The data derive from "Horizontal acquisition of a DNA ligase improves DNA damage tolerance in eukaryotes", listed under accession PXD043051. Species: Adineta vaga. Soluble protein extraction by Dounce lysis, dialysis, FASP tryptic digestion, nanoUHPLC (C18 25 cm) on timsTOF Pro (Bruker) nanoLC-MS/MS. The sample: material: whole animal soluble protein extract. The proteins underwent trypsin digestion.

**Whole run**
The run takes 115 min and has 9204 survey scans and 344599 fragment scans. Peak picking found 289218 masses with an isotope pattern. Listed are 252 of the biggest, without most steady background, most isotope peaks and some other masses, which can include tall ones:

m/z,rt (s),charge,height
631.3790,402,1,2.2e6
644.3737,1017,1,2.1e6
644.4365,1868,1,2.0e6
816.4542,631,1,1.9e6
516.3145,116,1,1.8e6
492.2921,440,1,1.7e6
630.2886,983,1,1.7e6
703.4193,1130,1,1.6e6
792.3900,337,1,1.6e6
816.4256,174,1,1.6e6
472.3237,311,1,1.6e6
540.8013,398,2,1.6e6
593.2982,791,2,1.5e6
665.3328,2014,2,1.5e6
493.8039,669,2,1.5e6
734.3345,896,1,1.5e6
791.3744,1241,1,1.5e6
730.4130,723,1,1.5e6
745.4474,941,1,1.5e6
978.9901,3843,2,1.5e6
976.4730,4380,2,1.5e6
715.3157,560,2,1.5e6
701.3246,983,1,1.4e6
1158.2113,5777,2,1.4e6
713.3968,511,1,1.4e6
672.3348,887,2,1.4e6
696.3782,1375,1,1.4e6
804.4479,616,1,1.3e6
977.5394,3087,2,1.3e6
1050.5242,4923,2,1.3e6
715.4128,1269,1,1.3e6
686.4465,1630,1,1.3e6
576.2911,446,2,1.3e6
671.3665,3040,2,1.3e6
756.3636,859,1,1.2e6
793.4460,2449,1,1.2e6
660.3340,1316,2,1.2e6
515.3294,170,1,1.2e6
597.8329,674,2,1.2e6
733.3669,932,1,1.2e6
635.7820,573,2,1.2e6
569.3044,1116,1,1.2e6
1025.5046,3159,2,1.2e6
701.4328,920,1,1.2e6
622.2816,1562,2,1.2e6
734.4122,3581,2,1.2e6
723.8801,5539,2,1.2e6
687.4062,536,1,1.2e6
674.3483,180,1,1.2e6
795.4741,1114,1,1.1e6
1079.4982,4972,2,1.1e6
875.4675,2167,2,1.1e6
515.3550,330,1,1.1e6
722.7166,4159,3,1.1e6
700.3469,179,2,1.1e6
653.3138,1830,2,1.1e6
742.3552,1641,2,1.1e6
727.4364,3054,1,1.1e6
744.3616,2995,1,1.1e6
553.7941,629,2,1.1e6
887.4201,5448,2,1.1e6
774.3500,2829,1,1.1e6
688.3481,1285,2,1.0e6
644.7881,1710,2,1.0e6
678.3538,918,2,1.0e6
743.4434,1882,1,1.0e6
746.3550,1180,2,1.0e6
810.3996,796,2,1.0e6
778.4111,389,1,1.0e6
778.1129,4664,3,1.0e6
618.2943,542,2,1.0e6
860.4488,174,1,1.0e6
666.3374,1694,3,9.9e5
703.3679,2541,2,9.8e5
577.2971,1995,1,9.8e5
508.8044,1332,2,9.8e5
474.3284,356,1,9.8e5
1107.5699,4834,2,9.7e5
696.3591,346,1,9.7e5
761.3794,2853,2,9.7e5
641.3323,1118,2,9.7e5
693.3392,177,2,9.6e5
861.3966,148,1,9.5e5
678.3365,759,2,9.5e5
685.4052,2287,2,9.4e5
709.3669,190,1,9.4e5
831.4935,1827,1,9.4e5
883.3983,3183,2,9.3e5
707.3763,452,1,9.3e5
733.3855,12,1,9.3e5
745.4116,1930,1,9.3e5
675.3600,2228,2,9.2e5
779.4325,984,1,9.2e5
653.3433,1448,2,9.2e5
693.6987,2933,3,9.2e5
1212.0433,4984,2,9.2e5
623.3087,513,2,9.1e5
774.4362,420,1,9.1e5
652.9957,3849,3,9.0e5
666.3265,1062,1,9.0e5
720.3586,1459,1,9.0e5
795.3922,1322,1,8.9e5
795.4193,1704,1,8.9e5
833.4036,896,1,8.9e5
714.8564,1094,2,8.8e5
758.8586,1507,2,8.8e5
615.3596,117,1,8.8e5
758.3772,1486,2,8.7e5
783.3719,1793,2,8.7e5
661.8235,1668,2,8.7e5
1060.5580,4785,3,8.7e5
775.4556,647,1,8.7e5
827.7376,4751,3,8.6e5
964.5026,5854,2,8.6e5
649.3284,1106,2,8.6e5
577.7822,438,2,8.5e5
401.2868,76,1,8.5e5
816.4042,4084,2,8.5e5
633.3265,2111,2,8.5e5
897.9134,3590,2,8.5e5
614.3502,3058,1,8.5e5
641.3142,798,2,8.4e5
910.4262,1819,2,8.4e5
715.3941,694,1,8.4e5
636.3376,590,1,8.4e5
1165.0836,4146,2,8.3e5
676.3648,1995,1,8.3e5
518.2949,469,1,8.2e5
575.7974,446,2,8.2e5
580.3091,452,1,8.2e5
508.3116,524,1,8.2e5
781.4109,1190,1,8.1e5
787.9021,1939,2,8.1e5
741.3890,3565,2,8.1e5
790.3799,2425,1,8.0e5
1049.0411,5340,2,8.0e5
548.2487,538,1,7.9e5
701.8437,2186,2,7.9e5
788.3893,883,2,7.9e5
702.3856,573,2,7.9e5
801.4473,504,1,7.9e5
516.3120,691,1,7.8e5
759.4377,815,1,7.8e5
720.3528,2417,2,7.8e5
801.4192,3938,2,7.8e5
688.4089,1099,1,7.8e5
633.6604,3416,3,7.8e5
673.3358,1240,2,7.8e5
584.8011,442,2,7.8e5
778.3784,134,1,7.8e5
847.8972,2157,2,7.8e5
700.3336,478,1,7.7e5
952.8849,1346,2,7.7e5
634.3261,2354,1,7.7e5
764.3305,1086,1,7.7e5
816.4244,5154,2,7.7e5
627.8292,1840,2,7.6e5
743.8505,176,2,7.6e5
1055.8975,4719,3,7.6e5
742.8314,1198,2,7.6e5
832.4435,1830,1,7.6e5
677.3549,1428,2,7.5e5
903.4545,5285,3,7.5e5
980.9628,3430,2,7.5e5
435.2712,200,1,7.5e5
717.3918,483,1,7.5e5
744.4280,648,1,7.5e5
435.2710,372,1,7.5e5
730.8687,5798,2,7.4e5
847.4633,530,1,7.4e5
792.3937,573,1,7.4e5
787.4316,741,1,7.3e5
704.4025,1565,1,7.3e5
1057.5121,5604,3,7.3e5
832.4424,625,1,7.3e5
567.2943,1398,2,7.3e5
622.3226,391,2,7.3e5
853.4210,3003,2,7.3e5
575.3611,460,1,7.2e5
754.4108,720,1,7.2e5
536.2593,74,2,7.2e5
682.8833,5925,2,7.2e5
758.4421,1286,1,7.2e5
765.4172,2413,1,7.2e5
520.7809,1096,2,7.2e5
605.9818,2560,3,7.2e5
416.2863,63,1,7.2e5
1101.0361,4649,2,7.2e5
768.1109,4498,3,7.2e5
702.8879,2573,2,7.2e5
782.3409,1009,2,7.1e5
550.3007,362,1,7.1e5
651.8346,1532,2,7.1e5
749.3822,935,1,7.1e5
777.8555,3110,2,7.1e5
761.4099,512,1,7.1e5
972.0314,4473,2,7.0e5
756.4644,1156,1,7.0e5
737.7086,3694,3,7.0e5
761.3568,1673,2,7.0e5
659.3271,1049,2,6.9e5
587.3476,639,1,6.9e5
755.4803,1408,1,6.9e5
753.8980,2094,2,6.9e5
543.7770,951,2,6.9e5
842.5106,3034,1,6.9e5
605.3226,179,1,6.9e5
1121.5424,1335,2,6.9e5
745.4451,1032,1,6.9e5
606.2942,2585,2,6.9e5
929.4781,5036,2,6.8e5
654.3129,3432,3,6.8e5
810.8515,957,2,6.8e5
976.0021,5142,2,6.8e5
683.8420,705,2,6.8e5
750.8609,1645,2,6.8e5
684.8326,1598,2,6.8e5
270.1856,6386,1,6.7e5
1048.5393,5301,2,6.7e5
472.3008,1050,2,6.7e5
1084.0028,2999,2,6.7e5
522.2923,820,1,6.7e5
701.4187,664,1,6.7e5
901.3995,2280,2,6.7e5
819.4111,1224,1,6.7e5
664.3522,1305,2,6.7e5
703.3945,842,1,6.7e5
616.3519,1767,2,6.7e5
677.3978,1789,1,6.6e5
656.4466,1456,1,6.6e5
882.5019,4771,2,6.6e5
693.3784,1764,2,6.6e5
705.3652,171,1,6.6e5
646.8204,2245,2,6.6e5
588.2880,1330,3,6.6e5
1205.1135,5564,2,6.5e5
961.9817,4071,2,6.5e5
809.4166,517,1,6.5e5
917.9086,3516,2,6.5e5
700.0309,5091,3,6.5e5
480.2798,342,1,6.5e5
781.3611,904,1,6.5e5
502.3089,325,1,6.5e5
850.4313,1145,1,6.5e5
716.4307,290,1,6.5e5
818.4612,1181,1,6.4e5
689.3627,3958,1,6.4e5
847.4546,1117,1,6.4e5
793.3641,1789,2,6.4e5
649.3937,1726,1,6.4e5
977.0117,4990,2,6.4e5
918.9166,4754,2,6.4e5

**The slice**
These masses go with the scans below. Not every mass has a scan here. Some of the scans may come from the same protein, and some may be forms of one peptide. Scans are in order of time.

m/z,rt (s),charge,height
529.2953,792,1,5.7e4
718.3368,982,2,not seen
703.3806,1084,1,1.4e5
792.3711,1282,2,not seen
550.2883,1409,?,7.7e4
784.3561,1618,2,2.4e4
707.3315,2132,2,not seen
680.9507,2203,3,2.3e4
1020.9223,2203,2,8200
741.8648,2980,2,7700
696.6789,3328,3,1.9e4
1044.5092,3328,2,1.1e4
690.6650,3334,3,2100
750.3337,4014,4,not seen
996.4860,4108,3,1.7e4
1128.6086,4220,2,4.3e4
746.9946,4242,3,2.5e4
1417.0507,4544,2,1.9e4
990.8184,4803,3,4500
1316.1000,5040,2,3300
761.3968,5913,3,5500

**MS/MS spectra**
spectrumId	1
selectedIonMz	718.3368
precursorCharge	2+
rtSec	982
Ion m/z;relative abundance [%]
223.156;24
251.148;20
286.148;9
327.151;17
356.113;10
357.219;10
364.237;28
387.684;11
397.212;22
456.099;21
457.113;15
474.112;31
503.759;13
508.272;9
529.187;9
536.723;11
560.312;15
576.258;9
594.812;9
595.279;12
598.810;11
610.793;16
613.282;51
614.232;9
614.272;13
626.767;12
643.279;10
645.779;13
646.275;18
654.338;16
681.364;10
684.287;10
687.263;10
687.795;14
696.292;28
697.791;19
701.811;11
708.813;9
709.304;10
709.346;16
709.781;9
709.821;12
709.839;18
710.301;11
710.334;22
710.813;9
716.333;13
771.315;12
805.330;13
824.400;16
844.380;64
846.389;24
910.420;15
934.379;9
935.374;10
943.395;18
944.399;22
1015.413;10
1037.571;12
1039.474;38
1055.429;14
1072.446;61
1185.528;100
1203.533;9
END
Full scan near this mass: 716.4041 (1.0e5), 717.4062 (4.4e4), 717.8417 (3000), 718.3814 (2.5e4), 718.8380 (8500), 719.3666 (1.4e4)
Peak labels: y3 +YSK at 397.212; y5 +SE at 613.282; y8 +TDN at 943.395; y9 +E at 1072.446; y9++ at 536.723; y10 +I at 1185.528; b2 +HI at 251.148; b3 +I at 364.237; b6 +ETD at 709.346; b8 +NS at 910.420; b9 +E at 1039.474; y5-H2O at 595.279; y6-H2O at 709.304; y6-NH3 at 710.301; y9-NH3 at 1055.429; a2 at 223.156; precursor-NH3++ at 709.821
Match: HIIETDNSEYSK (high, 99%)
Protein: Phytanoyl-CoA dioxygenase (XAT740_LOCUS4765, A0A813V1T0, Adineta ricciae)

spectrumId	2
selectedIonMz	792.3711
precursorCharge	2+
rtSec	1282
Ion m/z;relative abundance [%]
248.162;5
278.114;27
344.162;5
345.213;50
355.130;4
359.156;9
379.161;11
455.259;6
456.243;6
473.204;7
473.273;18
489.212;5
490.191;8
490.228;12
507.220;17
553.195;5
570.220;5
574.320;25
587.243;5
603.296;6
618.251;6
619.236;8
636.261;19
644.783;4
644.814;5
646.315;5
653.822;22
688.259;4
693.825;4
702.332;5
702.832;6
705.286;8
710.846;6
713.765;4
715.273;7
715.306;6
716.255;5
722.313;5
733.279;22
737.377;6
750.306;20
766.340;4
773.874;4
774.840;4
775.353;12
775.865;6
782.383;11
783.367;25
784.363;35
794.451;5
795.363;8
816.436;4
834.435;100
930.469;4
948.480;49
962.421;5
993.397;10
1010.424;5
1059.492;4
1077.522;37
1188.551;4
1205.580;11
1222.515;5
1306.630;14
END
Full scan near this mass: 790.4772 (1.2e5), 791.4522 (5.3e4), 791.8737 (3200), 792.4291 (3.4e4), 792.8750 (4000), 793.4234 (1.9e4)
Peak labels: y2 +TK at 248.162; y3 +P at 345.213; y4 +Q at 473.273; y5 +T at 574.320; y6 +Y at 737.377; y7 +P at 834.435; y8 +N at 948.480; y9 +E at 1077.522; y10 +Q at 1205.580; y10++ at 603.296; y11 +T at 1306.630; y11++ at 653.822; y12++ +N at 710.846; b2 +YN at 278.114; b3 +T at 379.161; b4 +Q at 507.220; b5 +E at 636.261; b6 +N at 750.306; b8 +PY at 1010.424; y4-H2O at 455.259; y4-NH3 at 456.243; y8-H2O at 930.469; y10-NH3 at 1188.551; y11-H2O++ at 644.814; y12-NH3++ at 702.332; b4-H2O at 489.212; b4-NH3 at 490.191; b5-H2O at 618.251; b5-NH3 at 619.236; b6-NH3 at 733.279; b8-NH3 at 993.397; a6 at 722.313; precursor-H2O++ at 783.367; internal TQE at 359.156; internal PYTQ at 490.228; y12-NH3++ isotope at 702.832
Match: YNTQENPYTQPTK (high, 99%)
Protein: WH2 domain-containing protein (EDS130_LOCUS3238, A0A813QQ51, Adineta ricciae)

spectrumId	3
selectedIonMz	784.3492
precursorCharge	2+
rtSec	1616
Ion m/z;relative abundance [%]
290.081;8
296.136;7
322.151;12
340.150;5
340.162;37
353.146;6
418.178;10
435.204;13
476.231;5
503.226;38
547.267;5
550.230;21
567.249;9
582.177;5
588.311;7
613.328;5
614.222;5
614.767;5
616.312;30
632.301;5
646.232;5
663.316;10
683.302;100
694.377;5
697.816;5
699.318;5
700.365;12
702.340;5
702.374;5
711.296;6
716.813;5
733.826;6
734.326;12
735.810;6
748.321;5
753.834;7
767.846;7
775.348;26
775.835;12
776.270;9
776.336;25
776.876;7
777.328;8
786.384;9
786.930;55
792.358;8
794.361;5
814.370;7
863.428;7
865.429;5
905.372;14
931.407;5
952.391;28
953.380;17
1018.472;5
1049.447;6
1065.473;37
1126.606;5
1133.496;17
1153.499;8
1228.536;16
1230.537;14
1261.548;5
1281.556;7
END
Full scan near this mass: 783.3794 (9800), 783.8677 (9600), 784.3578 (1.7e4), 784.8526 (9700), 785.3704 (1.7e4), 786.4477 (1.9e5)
Peak labels: y3 +QC[+57.0215]K at 435.204; y4 +D at 550.230; y5 +I at 663.316; y6 +E at 792.358; y11++ at 733.826; b6 at 776.336; b7 +E at 905.372; b8 +I at 1018.472; b9 +D at 1133.496; b9++ at 567.249; b10 +Q at 1261.548; b11++ +C[+57.0215] at 711.296; y3-NH3 at 418.178; precursor-H2O++ at 775.348; precursor-NH3++ at 775.835
Match: TSHYLC[+71.0371]EIDQC[+57.0215]K (medium, 70%)
Protein: RING-type E3 ubiquitin transferase (XAT740_LOCUS52222, A0A816DCH0, Adineta ricciae), if the peptide is right

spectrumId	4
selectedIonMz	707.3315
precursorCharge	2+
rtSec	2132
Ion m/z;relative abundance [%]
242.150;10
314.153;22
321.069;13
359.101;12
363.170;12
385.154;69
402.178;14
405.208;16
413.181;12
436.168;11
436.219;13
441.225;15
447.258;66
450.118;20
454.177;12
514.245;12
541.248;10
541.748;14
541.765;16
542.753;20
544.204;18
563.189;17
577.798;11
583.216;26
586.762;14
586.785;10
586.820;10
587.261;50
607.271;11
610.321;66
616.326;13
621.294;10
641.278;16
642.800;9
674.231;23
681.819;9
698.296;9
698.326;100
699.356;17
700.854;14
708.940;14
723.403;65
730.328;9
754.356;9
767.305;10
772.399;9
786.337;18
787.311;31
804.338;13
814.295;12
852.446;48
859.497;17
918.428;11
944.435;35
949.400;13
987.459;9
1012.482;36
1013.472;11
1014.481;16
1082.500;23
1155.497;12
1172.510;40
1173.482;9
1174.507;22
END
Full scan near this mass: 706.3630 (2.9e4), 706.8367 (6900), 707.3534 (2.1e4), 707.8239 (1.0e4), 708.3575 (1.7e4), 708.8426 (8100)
Peak labels: y4 at 447.258; y5 +Y at 610.321; y6 +L at 723.403; y7 +E at 852.446; y8 +C[+57.0215] at 1012.482; y9 +C[+57.0215] at 1172.510; y9++ at 586.762; b2 +QI at 242.150; b3 +C[+57.0215] at 402.178; b6 +C[+57.0215]EL at 804.338; y9-NH3 at 1155.497; b3-NH3 at 385.154; b4-H2O at 544.204; b5-NH3 at 674.231; b6-H2O at 786.337; b6-NH3 at 787.311; b7-H2O at 949.400; precursor-H2O++ at 698.326; internal C[+57.0215]C[+57.0215] at 321.069
Match: QIC[+57.0215]C[+57.0215]ELYSNVK (high, 99%)
Protein: Tr-type G domain-containing protein (OKA104_LOCUS18154, A0A819BAS6, Adineta steineri)

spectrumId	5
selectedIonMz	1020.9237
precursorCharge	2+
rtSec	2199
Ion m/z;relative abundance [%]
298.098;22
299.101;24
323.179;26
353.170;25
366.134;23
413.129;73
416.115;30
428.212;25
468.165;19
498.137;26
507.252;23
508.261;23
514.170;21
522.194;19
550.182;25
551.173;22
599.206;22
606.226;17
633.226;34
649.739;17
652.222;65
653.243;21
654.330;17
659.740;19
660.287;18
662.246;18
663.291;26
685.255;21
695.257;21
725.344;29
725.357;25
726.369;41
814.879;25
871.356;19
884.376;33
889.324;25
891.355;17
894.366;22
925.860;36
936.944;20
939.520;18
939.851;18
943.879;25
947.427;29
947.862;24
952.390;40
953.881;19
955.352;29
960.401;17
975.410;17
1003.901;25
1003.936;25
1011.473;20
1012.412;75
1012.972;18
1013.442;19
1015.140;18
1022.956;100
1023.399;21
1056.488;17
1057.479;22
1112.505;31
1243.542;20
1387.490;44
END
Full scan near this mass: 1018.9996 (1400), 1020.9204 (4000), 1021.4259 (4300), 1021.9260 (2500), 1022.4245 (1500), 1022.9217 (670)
Peak labels: y4 at 507.252; y5 +F at 654.330; y6 +A at 725.357; y10 at 1112.505; y11 +M at 1243.542; y14++ +HTF at 814.879; y16++ +C[+57.0215]D at 952.390; b2 +HC[+57.0215] at 298.098; b3 +D at 413.129; b4 +H at 550.182; b12 at 1387.490; b16++ at 947.862; y16-NH3++ at 943.879; b5-H2O at 633.226; b11-H2O++ at 649.739; b12-H2O++ at 685.255; b15-H2O++ at 889.324; precursor-NH3++ at 1012.412; internal C[+57.0215]DHT at 514.170
Match: HC[+57.0215]DHTFMGTNDAFC[+57.0215]TVK (high, 99%)
Protein: G-protein coupled receptors family 1 profile domain-containing protein (EDS130_LOCUS28195, A0A815AB89, Adineta ricciae)

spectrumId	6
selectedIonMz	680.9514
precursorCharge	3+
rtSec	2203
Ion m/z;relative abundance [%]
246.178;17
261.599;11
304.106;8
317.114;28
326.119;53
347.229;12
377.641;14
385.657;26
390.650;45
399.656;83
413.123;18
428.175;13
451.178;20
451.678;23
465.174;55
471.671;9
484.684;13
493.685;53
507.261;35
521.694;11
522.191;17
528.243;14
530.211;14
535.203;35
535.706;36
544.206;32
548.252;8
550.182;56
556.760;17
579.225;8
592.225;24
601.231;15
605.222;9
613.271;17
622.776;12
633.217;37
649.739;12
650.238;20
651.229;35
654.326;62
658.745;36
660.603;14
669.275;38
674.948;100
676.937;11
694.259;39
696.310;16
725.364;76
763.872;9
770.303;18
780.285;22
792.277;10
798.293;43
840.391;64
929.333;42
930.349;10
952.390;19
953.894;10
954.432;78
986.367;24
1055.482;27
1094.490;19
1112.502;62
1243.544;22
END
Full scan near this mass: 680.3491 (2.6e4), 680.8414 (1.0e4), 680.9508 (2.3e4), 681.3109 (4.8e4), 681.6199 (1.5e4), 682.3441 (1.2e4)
The same neutral mass as scan 5, in a different charge state and at about the same time. Shared peaks include that scan's b3, b4, y4, y5, y6, y10, y11 and y16++.
Peak labels: y2 +VK at 246.178; y3 +T at 347.229; y4 +C[+57.0215] at 507.261; y5 +F at 654.326; y6 +A at 725.364; y7 +D at 840.391; y8 +N at 954.432; y9 +T at 1055.482; y9++ at 528.243; y10 +G at 1112.502; y10++ at 556.760; y11 +M at 1243.544; y16++ at 952.390; b3 +HC[+57.0215]D at 413.123; b4 +H at 550.182; b5 +T at 651.229; b5++ at 326.119; b6 +F at 798.293; b6++ at 399.656; b7 +M at 929.333; b7++ at 465.174; b8 +G at 986.367; b8++ at 493.685; b9++ +T at 544.206; b10++ +N at 601.231; b11++ +D at 658.745; b12++ +A at 694.259; y10-H2O at 1094.490; y11-H2O++ at 613.271; b5-H2O at 633.217; b5-H2O++ at 317.114; b6-H2O at 780.285; b6-H2O++ at 390.650; b8-H2O++ at 484.684; b9-H2O++ at 535.203; b10-H2O++ at 592.225; b11-H2O++ at 649.739; a4 at 522.191; a6 at 770.303; precursor-H2O+++ at 674.948; b9-H2O++ isotope at 535.706
Match: HC[+57.0215]DHTFMGTNDAFC[+57.0215]TVK (high, 99%)
Protein: G-protein coupled receptors family 1 profile domain-containing protein (EDS130_LOCUS28195, A0A815AB89, Adineta ricciae)

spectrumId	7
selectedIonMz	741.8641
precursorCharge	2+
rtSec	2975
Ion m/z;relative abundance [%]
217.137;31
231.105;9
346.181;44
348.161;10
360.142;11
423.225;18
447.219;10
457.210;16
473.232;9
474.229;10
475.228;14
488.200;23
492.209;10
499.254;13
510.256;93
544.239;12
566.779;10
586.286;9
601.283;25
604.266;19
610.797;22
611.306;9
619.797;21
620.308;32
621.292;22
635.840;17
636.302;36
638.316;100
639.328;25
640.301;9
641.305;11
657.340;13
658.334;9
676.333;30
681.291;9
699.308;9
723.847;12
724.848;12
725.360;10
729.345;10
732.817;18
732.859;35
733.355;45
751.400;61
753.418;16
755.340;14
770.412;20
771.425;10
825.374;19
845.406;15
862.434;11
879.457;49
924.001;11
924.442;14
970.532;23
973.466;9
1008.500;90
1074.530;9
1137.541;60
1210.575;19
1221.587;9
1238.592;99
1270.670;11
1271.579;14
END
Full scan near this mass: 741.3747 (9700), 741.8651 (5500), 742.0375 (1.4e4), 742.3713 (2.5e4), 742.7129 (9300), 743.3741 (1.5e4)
Peak labels: y3 +FEK at 423.225; y4 +S at 510.256; y5 +Q at 638.316; y6 +I at 751.400; y7 +Q at 879.457; y8 +E at 1008.500; y9 +Q[+0.9840] at 1137.541; y10 +T at 1238.592; y10++ at 619.797; b3 +MLT at 346.181; b5 +Q[+0.9840]E at 604.266; b7 +QI at 845.406; b8 +Q at 973.466; y5-H2O at 620.308; y5-NH3 at 621.292; y7-NH3 at 862.434; y10-H2O++ at 610.797; b4-H2O at 457.210; a2 at 217.137; precursor-H2O++ at 732.859; precursor-NH3++ at 733.355; internal TQ[+0.9840]E at 360.142; internal TQ[+0.9840]EQ at 488.200; internal QSFE at 492.209; internal EQIQ at 499.254
Match: MLTQ[+0.9840]EQIQSFEK (high, 99%)
Protein: Phytanoyl-CoA dioxygenase (XAT740_LOCUS4765, A0A813V1T0, Adineta ricciae)

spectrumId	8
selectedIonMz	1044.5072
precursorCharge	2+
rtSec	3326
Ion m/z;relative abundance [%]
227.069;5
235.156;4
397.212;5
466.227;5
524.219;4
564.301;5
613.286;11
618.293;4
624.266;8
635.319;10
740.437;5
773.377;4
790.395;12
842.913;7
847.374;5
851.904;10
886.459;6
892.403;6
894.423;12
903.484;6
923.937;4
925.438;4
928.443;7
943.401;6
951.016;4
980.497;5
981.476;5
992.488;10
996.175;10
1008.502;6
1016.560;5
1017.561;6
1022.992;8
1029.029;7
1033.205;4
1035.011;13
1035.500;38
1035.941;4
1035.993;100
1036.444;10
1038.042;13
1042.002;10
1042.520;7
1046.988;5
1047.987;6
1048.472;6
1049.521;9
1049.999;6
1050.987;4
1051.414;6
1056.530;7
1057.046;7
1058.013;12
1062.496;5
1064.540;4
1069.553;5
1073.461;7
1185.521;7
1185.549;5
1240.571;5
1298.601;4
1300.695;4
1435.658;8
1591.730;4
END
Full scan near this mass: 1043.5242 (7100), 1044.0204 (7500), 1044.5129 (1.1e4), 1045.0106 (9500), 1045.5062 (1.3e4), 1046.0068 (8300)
Relative to scan 1, this peptide measures about 652.34 Da heavier. The peaks in common include scan 1's y3, y5, y8 and y10. Shifted by that mass: that scan's b2 to 903.484 (b7 here), b3 to 1016.560 (b8 here).
Peak labels: y3 +YSK at 397.212; y5 +SE at 613.286; y8 +TDN at 943.401; y10 +IE at 1185.521; y11 +I at 1298.601; y12 +H at 1435.658; y15++ +YTF at 923.937; b6 at 790.395; b7 +I at 903.484; b8 +I at 1016.560; b5-H2O at 635.319; b6-NH3 at 773.377; b7-NH3 at 886.459; b9-H2O++ at 564.301; precursor-H2O++ at 1035.500; precursor-NH3++ at 1035.993; b8 isotope at 1017.561
Match: QIYTFHIIETDNSEYSK (high, 99%)
Protein: Phytanoyl-CoA dioxygenase (XAT740_LOCUS4765, A0A813V1T0, Adineta ricciae)

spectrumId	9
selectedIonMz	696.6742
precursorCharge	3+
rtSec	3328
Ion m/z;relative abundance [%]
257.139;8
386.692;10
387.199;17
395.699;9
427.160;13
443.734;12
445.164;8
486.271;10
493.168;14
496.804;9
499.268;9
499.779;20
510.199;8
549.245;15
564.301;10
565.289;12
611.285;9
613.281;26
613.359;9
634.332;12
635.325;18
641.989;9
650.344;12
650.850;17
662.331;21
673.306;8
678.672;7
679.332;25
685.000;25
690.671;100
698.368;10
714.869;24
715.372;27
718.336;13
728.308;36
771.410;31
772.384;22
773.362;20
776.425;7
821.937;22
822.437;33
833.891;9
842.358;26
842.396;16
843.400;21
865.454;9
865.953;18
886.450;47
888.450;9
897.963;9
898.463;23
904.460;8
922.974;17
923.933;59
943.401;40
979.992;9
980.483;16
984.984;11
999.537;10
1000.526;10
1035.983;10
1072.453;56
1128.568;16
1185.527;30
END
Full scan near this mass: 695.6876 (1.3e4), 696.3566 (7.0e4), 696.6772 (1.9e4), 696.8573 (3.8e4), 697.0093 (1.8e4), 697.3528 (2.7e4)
The same neutral mass as scan 8, at another charge and at about the same time. Recurring here: scan 8's y5, y8, y10 and y15++.
Peak labels: y5 at 613.281; y7 +DN at 842.358; y8 +T at 943.401; y9 +E at 1072.453; y10 +I at 1185.527; y12++ +HI at 718.336; y14++ +TF at 842.396; y15++ +Y at 923.933; y16++ +I at 980.483; b6++ at 395.699; y14-NH3++ at 833.891; b3-H2O at 387.199; b5-H2O at 635.325; b6-H2O at 772.384; b6-NH3 at 773.362; b6-H2O++ at 386.692; b7-NH3 at 886.450; b7-NH3++ at 443.734; b8-NH3 at 999.537; b8-H2O++ at 499.779; b9-NH3 at 1128.568; b9-H2O++ at 564.301; precursor-H2O+++ at 690.671; internal TFHI at 499.268; internal YTFH at 549.245
Match: QIYTFHIIETDNSEYSK (high, 98%)
Protein: Phytanoyl-CoA dioxygenase (XAT740_LOCUS4765, A0A813V1T0, Adineta ricciae)

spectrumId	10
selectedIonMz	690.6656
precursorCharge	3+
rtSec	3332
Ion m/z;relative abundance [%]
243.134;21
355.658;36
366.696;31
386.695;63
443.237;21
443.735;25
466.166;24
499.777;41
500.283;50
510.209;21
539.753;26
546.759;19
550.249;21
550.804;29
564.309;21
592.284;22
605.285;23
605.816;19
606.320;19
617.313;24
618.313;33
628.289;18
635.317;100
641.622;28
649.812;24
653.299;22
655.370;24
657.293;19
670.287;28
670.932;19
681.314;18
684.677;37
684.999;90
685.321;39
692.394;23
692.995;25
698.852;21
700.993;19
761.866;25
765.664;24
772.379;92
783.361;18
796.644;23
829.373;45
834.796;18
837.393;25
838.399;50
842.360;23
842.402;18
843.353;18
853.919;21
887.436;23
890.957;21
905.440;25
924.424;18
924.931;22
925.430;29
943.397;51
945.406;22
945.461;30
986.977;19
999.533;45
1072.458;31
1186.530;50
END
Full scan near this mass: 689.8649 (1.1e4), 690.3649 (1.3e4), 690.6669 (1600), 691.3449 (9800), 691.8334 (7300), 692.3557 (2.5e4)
Peak labels: no assignments
Match: no reliable match

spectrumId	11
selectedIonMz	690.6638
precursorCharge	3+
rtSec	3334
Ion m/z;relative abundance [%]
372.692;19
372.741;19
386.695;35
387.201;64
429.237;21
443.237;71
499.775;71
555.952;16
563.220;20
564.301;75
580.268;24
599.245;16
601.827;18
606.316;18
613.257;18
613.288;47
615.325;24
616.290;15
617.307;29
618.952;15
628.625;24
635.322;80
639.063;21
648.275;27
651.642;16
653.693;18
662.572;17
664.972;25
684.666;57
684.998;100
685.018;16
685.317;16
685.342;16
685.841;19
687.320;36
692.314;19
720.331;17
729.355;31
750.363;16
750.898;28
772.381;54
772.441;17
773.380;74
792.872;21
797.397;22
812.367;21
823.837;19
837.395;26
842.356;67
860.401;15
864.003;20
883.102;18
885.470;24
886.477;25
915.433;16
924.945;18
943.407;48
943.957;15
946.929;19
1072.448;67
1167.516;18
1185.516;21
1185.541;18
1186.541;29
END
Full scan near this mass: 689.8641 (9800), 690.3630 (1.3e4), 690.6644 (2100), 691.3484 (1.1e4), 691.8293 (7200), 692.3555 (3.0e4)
Compared with scan 8, the neutral mass is about 18.03 Da lighter. The peaks in common include scan 8's y5 and y8. Shifted by that mass: scan 8's b6 to 772.381, b7 to 885.470.
Peak labels: y5 at 613.288; y7 +DN at 842.356; y8 +T at 943.407; y9 +E at 1072.448; b5 at 635.322; b6 +H at 772.381; b6++ at 386.695; b7 +I at 885.470; b7++ at 443.237; b8++ +I at 499.775; b9++ +E at 564.301; b12++ +TDN at 729.355; b14++ +SE at 837.395; y10-H2O at 1167.516; b3-H2O at 387.201; b5-H2O at 617.307; b10-NH3++ at 606.316; precursor-H2O+++ at 684.666; precursor-NH3+++ at 684.998; b7 isotope at 886.477
Match: QIYT[-18.0106]FHIIETDNSEYSK (medium, 80%)
Protein: Phytanoyl-CoA dioxygenase (XAT740_LOCUS4765, A0A813V1T0, Adineta ricciae), if the peptide is right

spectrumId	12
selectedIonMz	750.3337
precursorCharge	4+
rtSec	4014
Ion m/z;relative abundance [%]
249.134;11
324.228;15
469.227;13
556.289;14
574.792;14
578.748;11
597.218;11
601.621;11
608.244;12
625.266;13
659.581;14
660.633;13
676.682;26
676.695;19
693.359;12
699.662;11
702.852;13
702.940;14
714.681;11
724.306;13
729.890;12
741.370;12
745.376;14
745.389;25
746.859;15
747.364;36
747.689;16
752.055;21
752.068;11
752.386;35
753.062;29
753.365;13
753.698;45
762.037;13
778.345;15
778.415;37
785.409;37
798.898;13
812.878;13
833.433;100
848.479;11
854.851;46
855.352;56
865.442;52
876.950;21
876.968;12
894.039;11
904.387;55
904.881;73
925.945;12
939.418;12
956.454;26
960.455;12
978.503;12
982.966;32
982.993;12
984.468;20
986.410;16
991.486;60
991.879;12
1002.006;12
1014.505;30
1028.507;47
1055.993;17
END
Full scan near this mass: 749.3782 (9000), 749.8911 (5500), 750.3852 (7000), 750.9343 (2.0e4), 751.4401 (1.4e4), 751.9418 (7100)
Peak labels: y6 at 778.415; y7 +S at 865.442; y8 +Y at 1028.507; y11++ +NVY at 702.852; b13++ at 854.851; b14++ +V at 904.387; b13++ isotope at 855.352; b14++ isotope at 904.881
Match: KEHYYC[+57.0215]HLC[+57.0215]TSDNVYYSDFDLLR (fairly high, 90%)
Protein: RING-type E3 ubiquitin transferase (XAT740_LOCUS52222, A0A816DCH0, Adineta ricciae)

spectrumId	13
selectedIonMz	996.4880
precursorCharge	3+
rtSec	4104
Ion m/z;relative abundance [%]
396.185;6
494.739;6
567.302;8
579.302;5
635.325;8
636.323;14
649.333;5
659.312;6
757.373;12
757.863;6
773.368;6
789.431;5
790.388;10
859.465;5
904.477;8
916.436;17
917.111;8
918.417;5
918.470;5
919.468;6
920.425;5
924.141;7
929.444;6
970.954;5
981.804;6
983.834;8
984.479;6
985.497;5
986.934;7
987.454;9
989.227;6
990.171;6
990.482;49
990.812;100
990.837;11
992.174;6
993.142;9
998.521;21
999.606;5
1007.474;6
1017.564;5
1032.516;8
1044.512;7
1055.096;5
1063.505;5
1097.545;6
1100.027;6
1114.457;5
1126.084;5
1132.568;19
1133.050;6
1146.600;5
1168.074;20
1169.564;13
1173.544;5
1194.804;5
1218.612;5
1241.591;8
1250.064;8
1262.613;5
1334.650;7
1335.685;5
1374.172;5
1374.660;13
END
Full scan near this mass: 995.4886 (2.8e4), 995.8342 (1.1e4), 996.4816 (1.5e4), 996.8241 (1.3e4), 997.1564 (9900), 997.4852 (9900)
Peak labels: y6 at 789.431; y7 +E at 918.470; y9++ +SK at 567.302; y19++ at 1168.074; y20++ +F at 1241.591; b6 at 790.388; b18++ at 1100.027; b20++ +NW at 1250.064; b5-H2O at 635.325; b6-NH3 at 773.368; precursor-H2O+++ at 990.482; precursor-NH3+++ at 990.812; y7 isotope at 919.468
Match: QIYTFHIIETDNSEYSKENWLQTK (fairly high, 90%)
Protein: Phytanoyl-CoA dioxygenase (XAT740_LOCUS4765, A0A813V1T0, Adineta ricciae)

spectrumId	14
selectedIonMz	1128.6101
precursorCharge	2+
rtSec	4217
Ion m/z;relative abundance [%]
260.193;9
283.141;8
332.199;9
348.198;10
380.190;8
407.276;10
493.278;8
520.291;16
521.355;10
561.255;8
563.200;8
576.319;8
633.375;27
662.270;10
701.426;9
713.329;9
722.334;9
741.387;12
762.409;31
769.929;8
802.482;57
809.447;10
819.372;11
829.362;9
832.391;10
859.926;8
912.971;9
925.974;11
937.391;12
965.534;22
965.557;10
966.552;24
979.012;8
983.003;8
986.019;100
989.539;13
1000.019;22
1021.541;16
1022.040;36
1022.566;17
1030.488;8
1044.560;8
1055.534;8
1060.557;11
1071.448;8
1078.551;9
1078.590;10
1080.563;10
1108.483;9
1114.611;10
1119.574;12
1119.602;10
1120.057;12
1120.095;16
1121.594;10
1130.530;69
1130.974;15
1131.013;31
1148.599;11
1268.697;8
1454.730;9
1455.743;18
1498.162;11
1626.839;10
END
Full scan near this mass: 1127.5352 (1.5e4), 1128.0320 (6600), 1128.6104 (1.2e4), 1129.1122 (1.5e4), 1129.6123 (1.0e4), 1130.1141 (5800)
Peak labels: no assignments
Match: not identified

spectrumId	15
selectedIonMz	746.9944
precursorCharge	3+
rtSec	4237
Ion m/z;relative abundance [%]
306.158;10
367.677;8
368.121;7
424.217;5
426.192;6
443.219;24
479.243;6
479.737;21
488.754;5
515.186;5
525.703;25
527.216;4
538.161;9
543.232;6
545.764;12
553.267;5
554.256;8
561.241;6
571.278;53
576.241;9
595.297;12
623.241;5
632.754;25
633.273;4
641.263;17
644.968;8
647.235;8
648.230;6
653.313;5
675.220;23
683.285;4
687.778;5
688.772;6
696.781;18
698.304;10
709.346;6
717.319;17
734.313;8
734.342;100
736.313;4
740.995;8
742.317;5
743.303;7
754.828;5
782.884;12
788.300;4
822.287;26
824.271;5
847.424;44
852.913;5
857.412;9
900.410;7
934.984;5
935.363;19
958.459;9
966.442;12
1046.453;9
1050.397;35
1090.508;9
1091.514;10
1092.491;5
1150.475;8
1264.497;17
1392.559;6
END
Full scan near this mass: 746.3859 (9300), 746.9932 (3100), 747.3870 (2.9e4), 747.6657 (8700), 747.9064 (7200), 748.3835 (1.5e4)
Peak labels: y2 +MR at 306.158; y9++ at 595.297; y11++ +LD at 709.346; y12++ +F at 782.884; y15++ +DDH at 966.442; y16++ +C[+57.0215] at 1046.453; b4 at 538.161; b5 +H at 675.220; b6 +F at 822.287; b7 +L at 935.363; b8 +D at 1050.397; b8++ at 525.703; b11++ +T[-18.0106]DQ at 688.772; y14-NH3++ at 900.410; precursor-H2O+++ at 740.995; internal DDH at 368.121; internal DDHF at 515.186
Match: FC[+57.0215]DDHFLDT[-18.0106]DQLYKH[+15.9949]MR (low, 40%); FC[+57.0215]DDHFLDT[-18.0106]DQLYKHM[+15.9949]R (very low, 30%); FC[+57.0215]DDHFLDTD[-18.0106]QLYKHM[+15.9949]R (very low, 15%)
Protein: RING-type E3 ubiquitin transferase (XAT740_LOCUS52222, A0A816DCH0, Adineta ricciae)

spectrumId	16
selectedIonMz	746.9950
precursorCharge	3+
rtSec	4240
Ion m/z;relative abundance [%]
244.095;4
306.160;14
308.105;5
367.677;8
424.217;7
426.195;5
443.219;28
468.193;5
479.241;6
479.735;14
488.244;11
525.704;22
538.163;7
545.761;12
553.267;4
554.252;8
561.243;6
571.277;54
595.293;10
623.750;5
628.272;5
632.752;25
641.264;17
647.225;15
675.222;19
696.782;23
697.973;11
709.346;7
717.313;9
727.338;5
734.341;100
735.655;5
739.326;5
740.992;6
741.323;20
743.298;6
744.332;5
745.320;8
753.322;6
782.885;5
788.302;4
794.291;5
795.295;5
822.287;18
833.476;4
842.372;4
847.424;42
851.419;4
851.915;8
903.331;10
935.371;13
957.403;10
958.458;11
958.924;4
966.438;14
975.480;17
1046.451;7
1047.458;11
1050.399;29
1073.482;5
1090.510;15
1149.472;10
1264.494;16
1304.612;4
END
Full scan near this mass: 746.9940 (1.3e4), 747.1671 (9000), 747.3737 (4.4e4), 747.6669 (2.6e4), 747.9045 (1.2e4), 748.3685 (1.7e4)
Peak labels: y2 +MR at 306.160; y9++ at 595.293; y10 +D at 1304.612; y11++ +L at 709.346; y12++ +F at 782.885; y13++ +H at 851.419; y15++ +DD at 966.438; y16++ +C[+57.0215] at 1046.451; y16+++ at 697.973; b2 +FC[+57.0215] at 308.105; b4 +DD at 538.163; b5 +H at 675.222; b6 +F at 822.287; b7 +L at 935.371; b7++ at 468.193; b8 +D at 1050.399; b8++ at 525.704; b12++ at 745.320; a5 at 647.225; a6 at 794.291; precursor-H2O+++ at 740.992; precursor-NH3+++ at 741.323; y13++ isotope at 851.915
Match: FC[+57.0215]DDHFLDT[-18.0106]DQLYKH[+15.9949]MR (low, 45%); FC[+57.0215]DDHFLDT[-18.0106]DQLYKHM[+15.9949]R (very low, 25%); FC[+57.0215]DDHFLDTD[-18.0106]QLYKHM[+15.9949]R (very low, 15%)
Protein: RING-type E3 ubiquitin transferase (XAT740_LOCUS52222, A0A816DCH0, Adineta ricciae)

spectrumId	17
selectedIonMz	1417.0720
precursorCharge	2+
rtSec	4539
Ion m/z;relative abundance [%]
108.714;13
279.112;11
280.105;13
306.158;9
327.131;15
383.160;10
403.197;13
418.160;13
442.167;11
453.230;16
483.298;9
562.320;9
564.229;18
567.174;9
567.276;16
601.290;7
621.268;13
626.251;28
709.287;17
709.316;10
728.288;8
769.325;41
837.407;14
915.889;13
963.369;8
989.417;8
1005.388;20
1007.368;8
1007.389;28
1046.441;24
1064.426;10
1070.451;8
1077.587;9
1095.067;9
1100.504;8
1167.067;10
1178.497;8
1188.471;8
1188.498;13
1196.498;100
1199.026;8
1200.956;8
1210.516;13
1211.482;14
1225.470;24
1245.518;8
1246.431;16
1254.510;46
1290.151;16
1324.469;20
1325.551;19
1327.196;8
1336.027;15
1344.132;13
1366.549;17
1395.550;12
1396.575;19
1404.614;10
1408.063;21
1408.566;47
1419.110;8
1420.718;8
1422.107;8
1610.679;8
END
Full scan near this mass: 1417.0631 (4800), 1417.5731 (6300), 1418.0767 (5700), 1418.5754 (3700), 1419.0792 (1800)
Peak labels: y2 +MR at 306.158; y3 +F at 453.230; y4 +N at 567.276; y6 +SD at 769.325; y8 +GY at 989.417; y9 +G at 1046.441; y12 +ADY at 1395.550; y21++ at 1196.498; b2 +YY at 327.131; b3 +D at 442.167; b5 +PS at 626.251; b8 +TYD at 1005.388; b10 +GY at 1225.470; y22-NH3++ at 1245.518; b6-H2O at 709.287; precursor-H2O++ at 1408.063; precursor-NH3++ at 1408.566; internal PSTYD at 564.229
Match: YYDPSTYDGYNVADYGGYSDNFMR (high, 99%)
Protein: K Homology domain-containing protein (XAT740_LOCUS29720, A0A815EXI6, Adineta ricciae)

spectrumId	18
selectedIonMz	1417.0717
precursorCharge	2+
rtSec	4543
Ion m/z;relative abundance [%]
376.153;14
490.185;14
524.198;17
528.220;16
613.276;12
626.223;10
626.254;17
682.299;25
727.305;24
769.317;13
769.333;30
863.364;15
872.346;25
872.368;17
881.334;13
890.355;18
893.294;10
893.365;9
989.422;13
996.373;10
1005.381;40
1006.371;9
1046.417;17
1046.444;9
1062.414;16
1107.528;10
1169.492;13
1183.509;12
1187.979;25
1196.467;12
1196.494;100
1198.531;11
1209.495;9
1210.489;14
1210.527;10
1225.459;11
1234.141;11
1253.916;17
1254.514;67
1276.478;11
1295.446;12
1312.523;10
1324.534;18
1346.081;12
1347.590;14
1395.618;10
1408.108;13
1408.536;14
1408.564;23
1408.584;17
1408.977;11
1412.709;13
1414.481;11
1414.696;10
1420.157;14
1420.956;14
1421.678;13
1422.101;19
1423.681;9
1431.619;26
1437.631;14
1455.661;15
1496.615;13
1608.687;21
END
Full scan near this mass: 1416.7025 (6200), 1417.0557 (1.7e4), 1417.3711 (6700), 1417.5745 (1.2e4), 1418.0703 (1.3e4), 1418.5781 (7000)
The same precursor as scan 17 and at about the same time. Recurring here: that scan's b5, b8, b10, y6, y8, y9 and y21++.
Peak labels: y5 at 682.299; y6 +S at 769.333; y8 +GY at 989.422; y9 +G at 1046.444; y10 +Y at 1209.495; y11 +D at 1324.534; y14 +NVA at 1608.687; y21++ at 1196.494; b5 at 626.254; b6 +T at 727.305; b7 +Y at 890.355; b8 +D at 1005.381; b9 +G at 1062.414; b10 +Y at 1225.459; y21-NH3++ at 1187.979; b7-H2O at 872.346; precursor-NH3++ at 1408.564; internal YDP at 376.153
Match: YYDPSTYDGYNVADYGGYSDNFMR (high, 99%)
Protein: K Homology domain-containing protein (XAT740_LOCUS29720, A0A815EXI6, Adineta ricciae)

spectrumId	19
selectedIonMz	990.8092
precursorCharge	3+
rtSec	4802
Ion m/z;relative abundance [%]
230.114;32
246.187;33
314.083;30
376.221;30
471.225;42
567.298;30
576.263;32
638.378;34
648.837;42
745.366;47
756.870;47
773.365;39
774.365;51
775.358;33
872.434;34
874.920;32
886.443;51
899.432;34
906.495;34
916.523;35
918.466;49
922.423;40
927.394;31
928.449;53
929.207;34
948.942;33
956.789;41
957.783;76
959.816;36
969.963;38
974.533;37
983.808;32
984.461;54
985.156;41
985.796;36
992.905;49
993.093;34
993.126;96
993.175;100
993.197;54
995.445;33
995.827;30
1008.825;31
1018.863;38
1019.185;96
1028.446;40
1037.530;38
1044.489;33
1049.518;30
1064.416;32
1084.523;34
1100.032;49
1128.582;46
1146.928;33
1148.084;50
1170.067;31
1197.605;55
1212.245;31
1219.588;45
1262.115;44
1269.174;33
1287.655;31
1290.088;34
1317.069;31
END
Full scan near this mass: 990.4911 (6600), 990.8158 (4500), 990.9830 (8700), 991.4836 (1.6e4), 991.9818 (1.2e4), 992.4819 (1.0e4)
Against scan 13, this peptide measures about 17.04 Da lighter. Shared peaks include scan 13's y7 and y9++. Moved by the same mass: that scan's b6 to 773.365.
Peak labels: y3 +QTK at 376.221; y7 at 918.466; y9++ +SK at 567.298; y10++ +Y at 648.837; y12++ +SE at 756.870; b6 at 773.365; b7 +I at 886.443; b9 +IE at 1128.582; b4-H2O at 471.225; a6 at 745.366
Match: [-17.0265]-QIYTFHIIETDNSEYSKENWLQTK (fairly high, 90%)
Protein: Phytanoyl-CoA dioxygenase (XAT740_LOCUS4765, A0A813V1T0, Adineta ricciae)

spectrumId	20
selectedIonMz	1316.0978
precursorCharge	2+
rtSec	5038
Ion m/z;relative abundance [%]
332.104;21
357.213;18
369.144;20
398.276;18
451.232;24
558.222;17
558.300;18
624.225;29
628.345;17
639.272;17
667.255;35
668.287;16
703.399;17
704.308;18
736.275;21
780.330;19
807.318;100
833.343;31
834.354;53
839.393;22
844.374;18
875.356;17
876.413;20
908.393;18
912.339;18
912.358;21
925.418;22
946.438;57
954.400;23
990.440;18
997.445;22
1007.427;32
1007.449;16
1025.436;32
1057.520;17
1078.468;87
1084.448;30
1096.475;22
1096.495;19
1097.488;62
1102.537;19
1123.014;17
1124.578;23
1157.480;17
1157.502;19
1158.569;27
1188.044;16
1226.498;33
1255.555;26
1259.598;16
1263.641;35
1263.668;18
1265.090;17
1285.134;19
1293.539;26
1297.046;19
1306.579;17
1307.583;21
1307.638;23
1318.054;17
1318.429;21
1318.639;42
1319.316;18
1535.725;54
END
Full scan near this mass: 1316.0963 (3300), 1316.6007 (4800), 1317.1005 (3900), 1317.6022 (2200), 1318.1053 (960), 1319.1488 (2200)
Peak labels: y3 +EFR at 451.232; y8 at 1084.448; y10 +AA at 1226.498; y13 +PLV at 1535.725; b3 +SDE at 332.104; b6 +TSF at 667.255; b9 +SAS at 912.358; b10 +L at 1025.436; b11 +A at 1096.475; b7-H2O at 736.275; b8-H2O at 807.318; b10-H2O at 1007.427; b11-H2O at 1078.468; a10 at 997.445; precursor-NH3++ at 1307.583
Match: SDETSFSASLAPLVAAC[+57.0215]QSEEEFR (fairly high, 90%)
Protein: Uncharacterized protein (XAT740_LOCUS2886, A0A813SDY0, Adineta ricciae)

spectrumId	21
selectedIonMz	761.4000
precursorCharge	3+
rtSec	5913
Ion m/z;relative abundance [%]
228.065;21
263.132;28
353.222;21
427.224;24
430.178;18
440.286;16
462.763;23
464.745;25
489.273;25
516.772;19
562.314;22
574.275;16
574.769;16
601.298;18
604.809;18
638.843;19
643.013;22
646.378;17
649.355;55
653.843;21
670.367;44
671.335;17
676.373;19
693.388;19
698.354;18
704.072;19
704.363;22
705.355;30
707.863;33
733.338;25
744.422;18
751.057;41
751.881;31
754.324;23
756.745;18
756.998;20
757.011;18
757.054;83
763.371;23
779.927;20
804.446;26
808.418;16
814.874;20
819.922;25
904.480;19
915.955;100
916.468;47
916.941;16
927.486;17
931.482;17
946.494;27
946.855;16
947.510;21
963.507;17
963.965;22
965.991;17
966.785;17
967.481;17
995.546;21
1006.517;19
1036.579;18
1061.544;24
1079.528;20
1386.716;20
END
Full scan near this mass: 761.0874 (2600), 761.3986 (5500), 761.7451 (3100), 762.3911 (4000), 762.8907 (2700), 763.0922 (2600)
Peak labels: no assignments
Match: no confident match

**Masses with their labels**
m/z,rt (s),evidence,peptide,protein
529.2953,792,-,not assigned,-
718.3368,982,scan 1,HIIETDNSEYSK,Phytanoyl-CoA dioxygenase (A0A813V1T0)
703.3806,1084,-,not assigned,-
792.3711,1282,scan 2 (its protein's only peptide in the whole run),YNTQENPYTQPTK,WH2 domain-containing protein (A0A813QQ51) (rests on one peptide)
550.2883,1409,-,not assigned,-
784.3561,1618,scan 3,TSHYLC[+71.0371]EIDQC[+57.0215]K (uncertain),"RING-type E3 ubiquitin transferase (A0A816DCH0), if the peptide is right"
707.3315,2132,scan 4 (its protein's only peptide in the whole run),QIC[+57.0215]C[+57.0215]ELYSNVK,Tr-type G domain-containing protein (A0A819BAS6) (rests on one peptide)
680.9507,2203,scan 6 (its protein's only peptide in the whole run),HC[+57.0215]DHTFMGTNDAFC[+57.0215]TVK,G-protein coupled receptors family 1 profile domain-containing protein (A0A815AB89) (rests on one peptide)
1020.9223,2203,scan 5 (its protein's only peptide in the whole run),HC[+57.0215]DHTFMGTNDAFC[+57.0215]TVK,G-protein coupled receptors family 1 profile domain-containing protein (A0A815AB89) (rests on one peptide)
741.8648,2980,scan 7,MLTQ[+0.9840]EQIQSFEK,Phytanoyl-CoA dioxygenase (A0A813V1T0)
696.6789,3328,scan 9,QIYTFHIIETDNSEYSK,Phytanoyl-CoA dioxygenase (A0A813V1T0)
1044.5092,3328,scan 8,QIYTFHIIETDNSEYSK,Phytanoyl-CoA dioxygenase (A0A813V1T0)
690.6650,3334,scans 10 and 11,QIYT[-18.0106]FHIIETDNSEYSK (uncertain),"Phytanoyl-CoA dioxygenase (A0A813V1T0), if the peptide is right"
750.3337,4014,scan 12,KEHYYC[+57.0215]HLC[+57.0215]TSDNVYYSDFDLLR,RING-type E3 ubiquitin transferase (A0A816DCH0)
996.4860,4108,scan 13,QIYTFHIIETDNSEYSKENWLQTK,Phytanoyl-CoA dioxygenase (A0A813V1T0)
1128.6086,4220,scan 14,not assigned,-
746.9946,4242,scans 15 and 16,FC[+57.0215]DDHFLDT[-18.0106]DQLYKH[+15.9949]MR (site uncertain),RING-type E3 ubiquitin transferase (A0A816DCH0)
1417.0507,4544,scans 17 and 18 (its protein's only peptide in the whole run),YYDPSTYDGYNVADYGGYSDNFMR,K Homology domain-containing protein (A0A815EXI6) (rests on one peptide)
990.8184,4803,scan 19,[-17.0265]-QIYTFHIIETDNSEYSKENWLQTK,Phytanoyl-CoA dioxygenase (A0A813V1T0)
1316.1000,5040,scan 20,SDETSFSASLAPLVAAC[+57.0215]QSEEEFR,Uncharacterized protein (A0A813SDY0)
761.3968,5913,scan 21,not assigned,-

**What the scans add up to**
- Scans 1, 7, 8, 9, 13 and 19: 4 peptides of Phytanoyl-CoA dioxygenase (XAT740_LOCUS4765, A0A813V1T0, Adineta ricciae). These scans cover residues 1-12 and 257-280 of its 289 residues. Scan 11 may belong here too.
- Scans 12, 15 and 16: 2 peptides of RING-type E3 ubiquitin transferase (XAT740_LOCUS52222, A0A816DCH0, Adineta ricciae). These scans cover residues 176-215 of its 889 residues. Scan 3 may belong here too.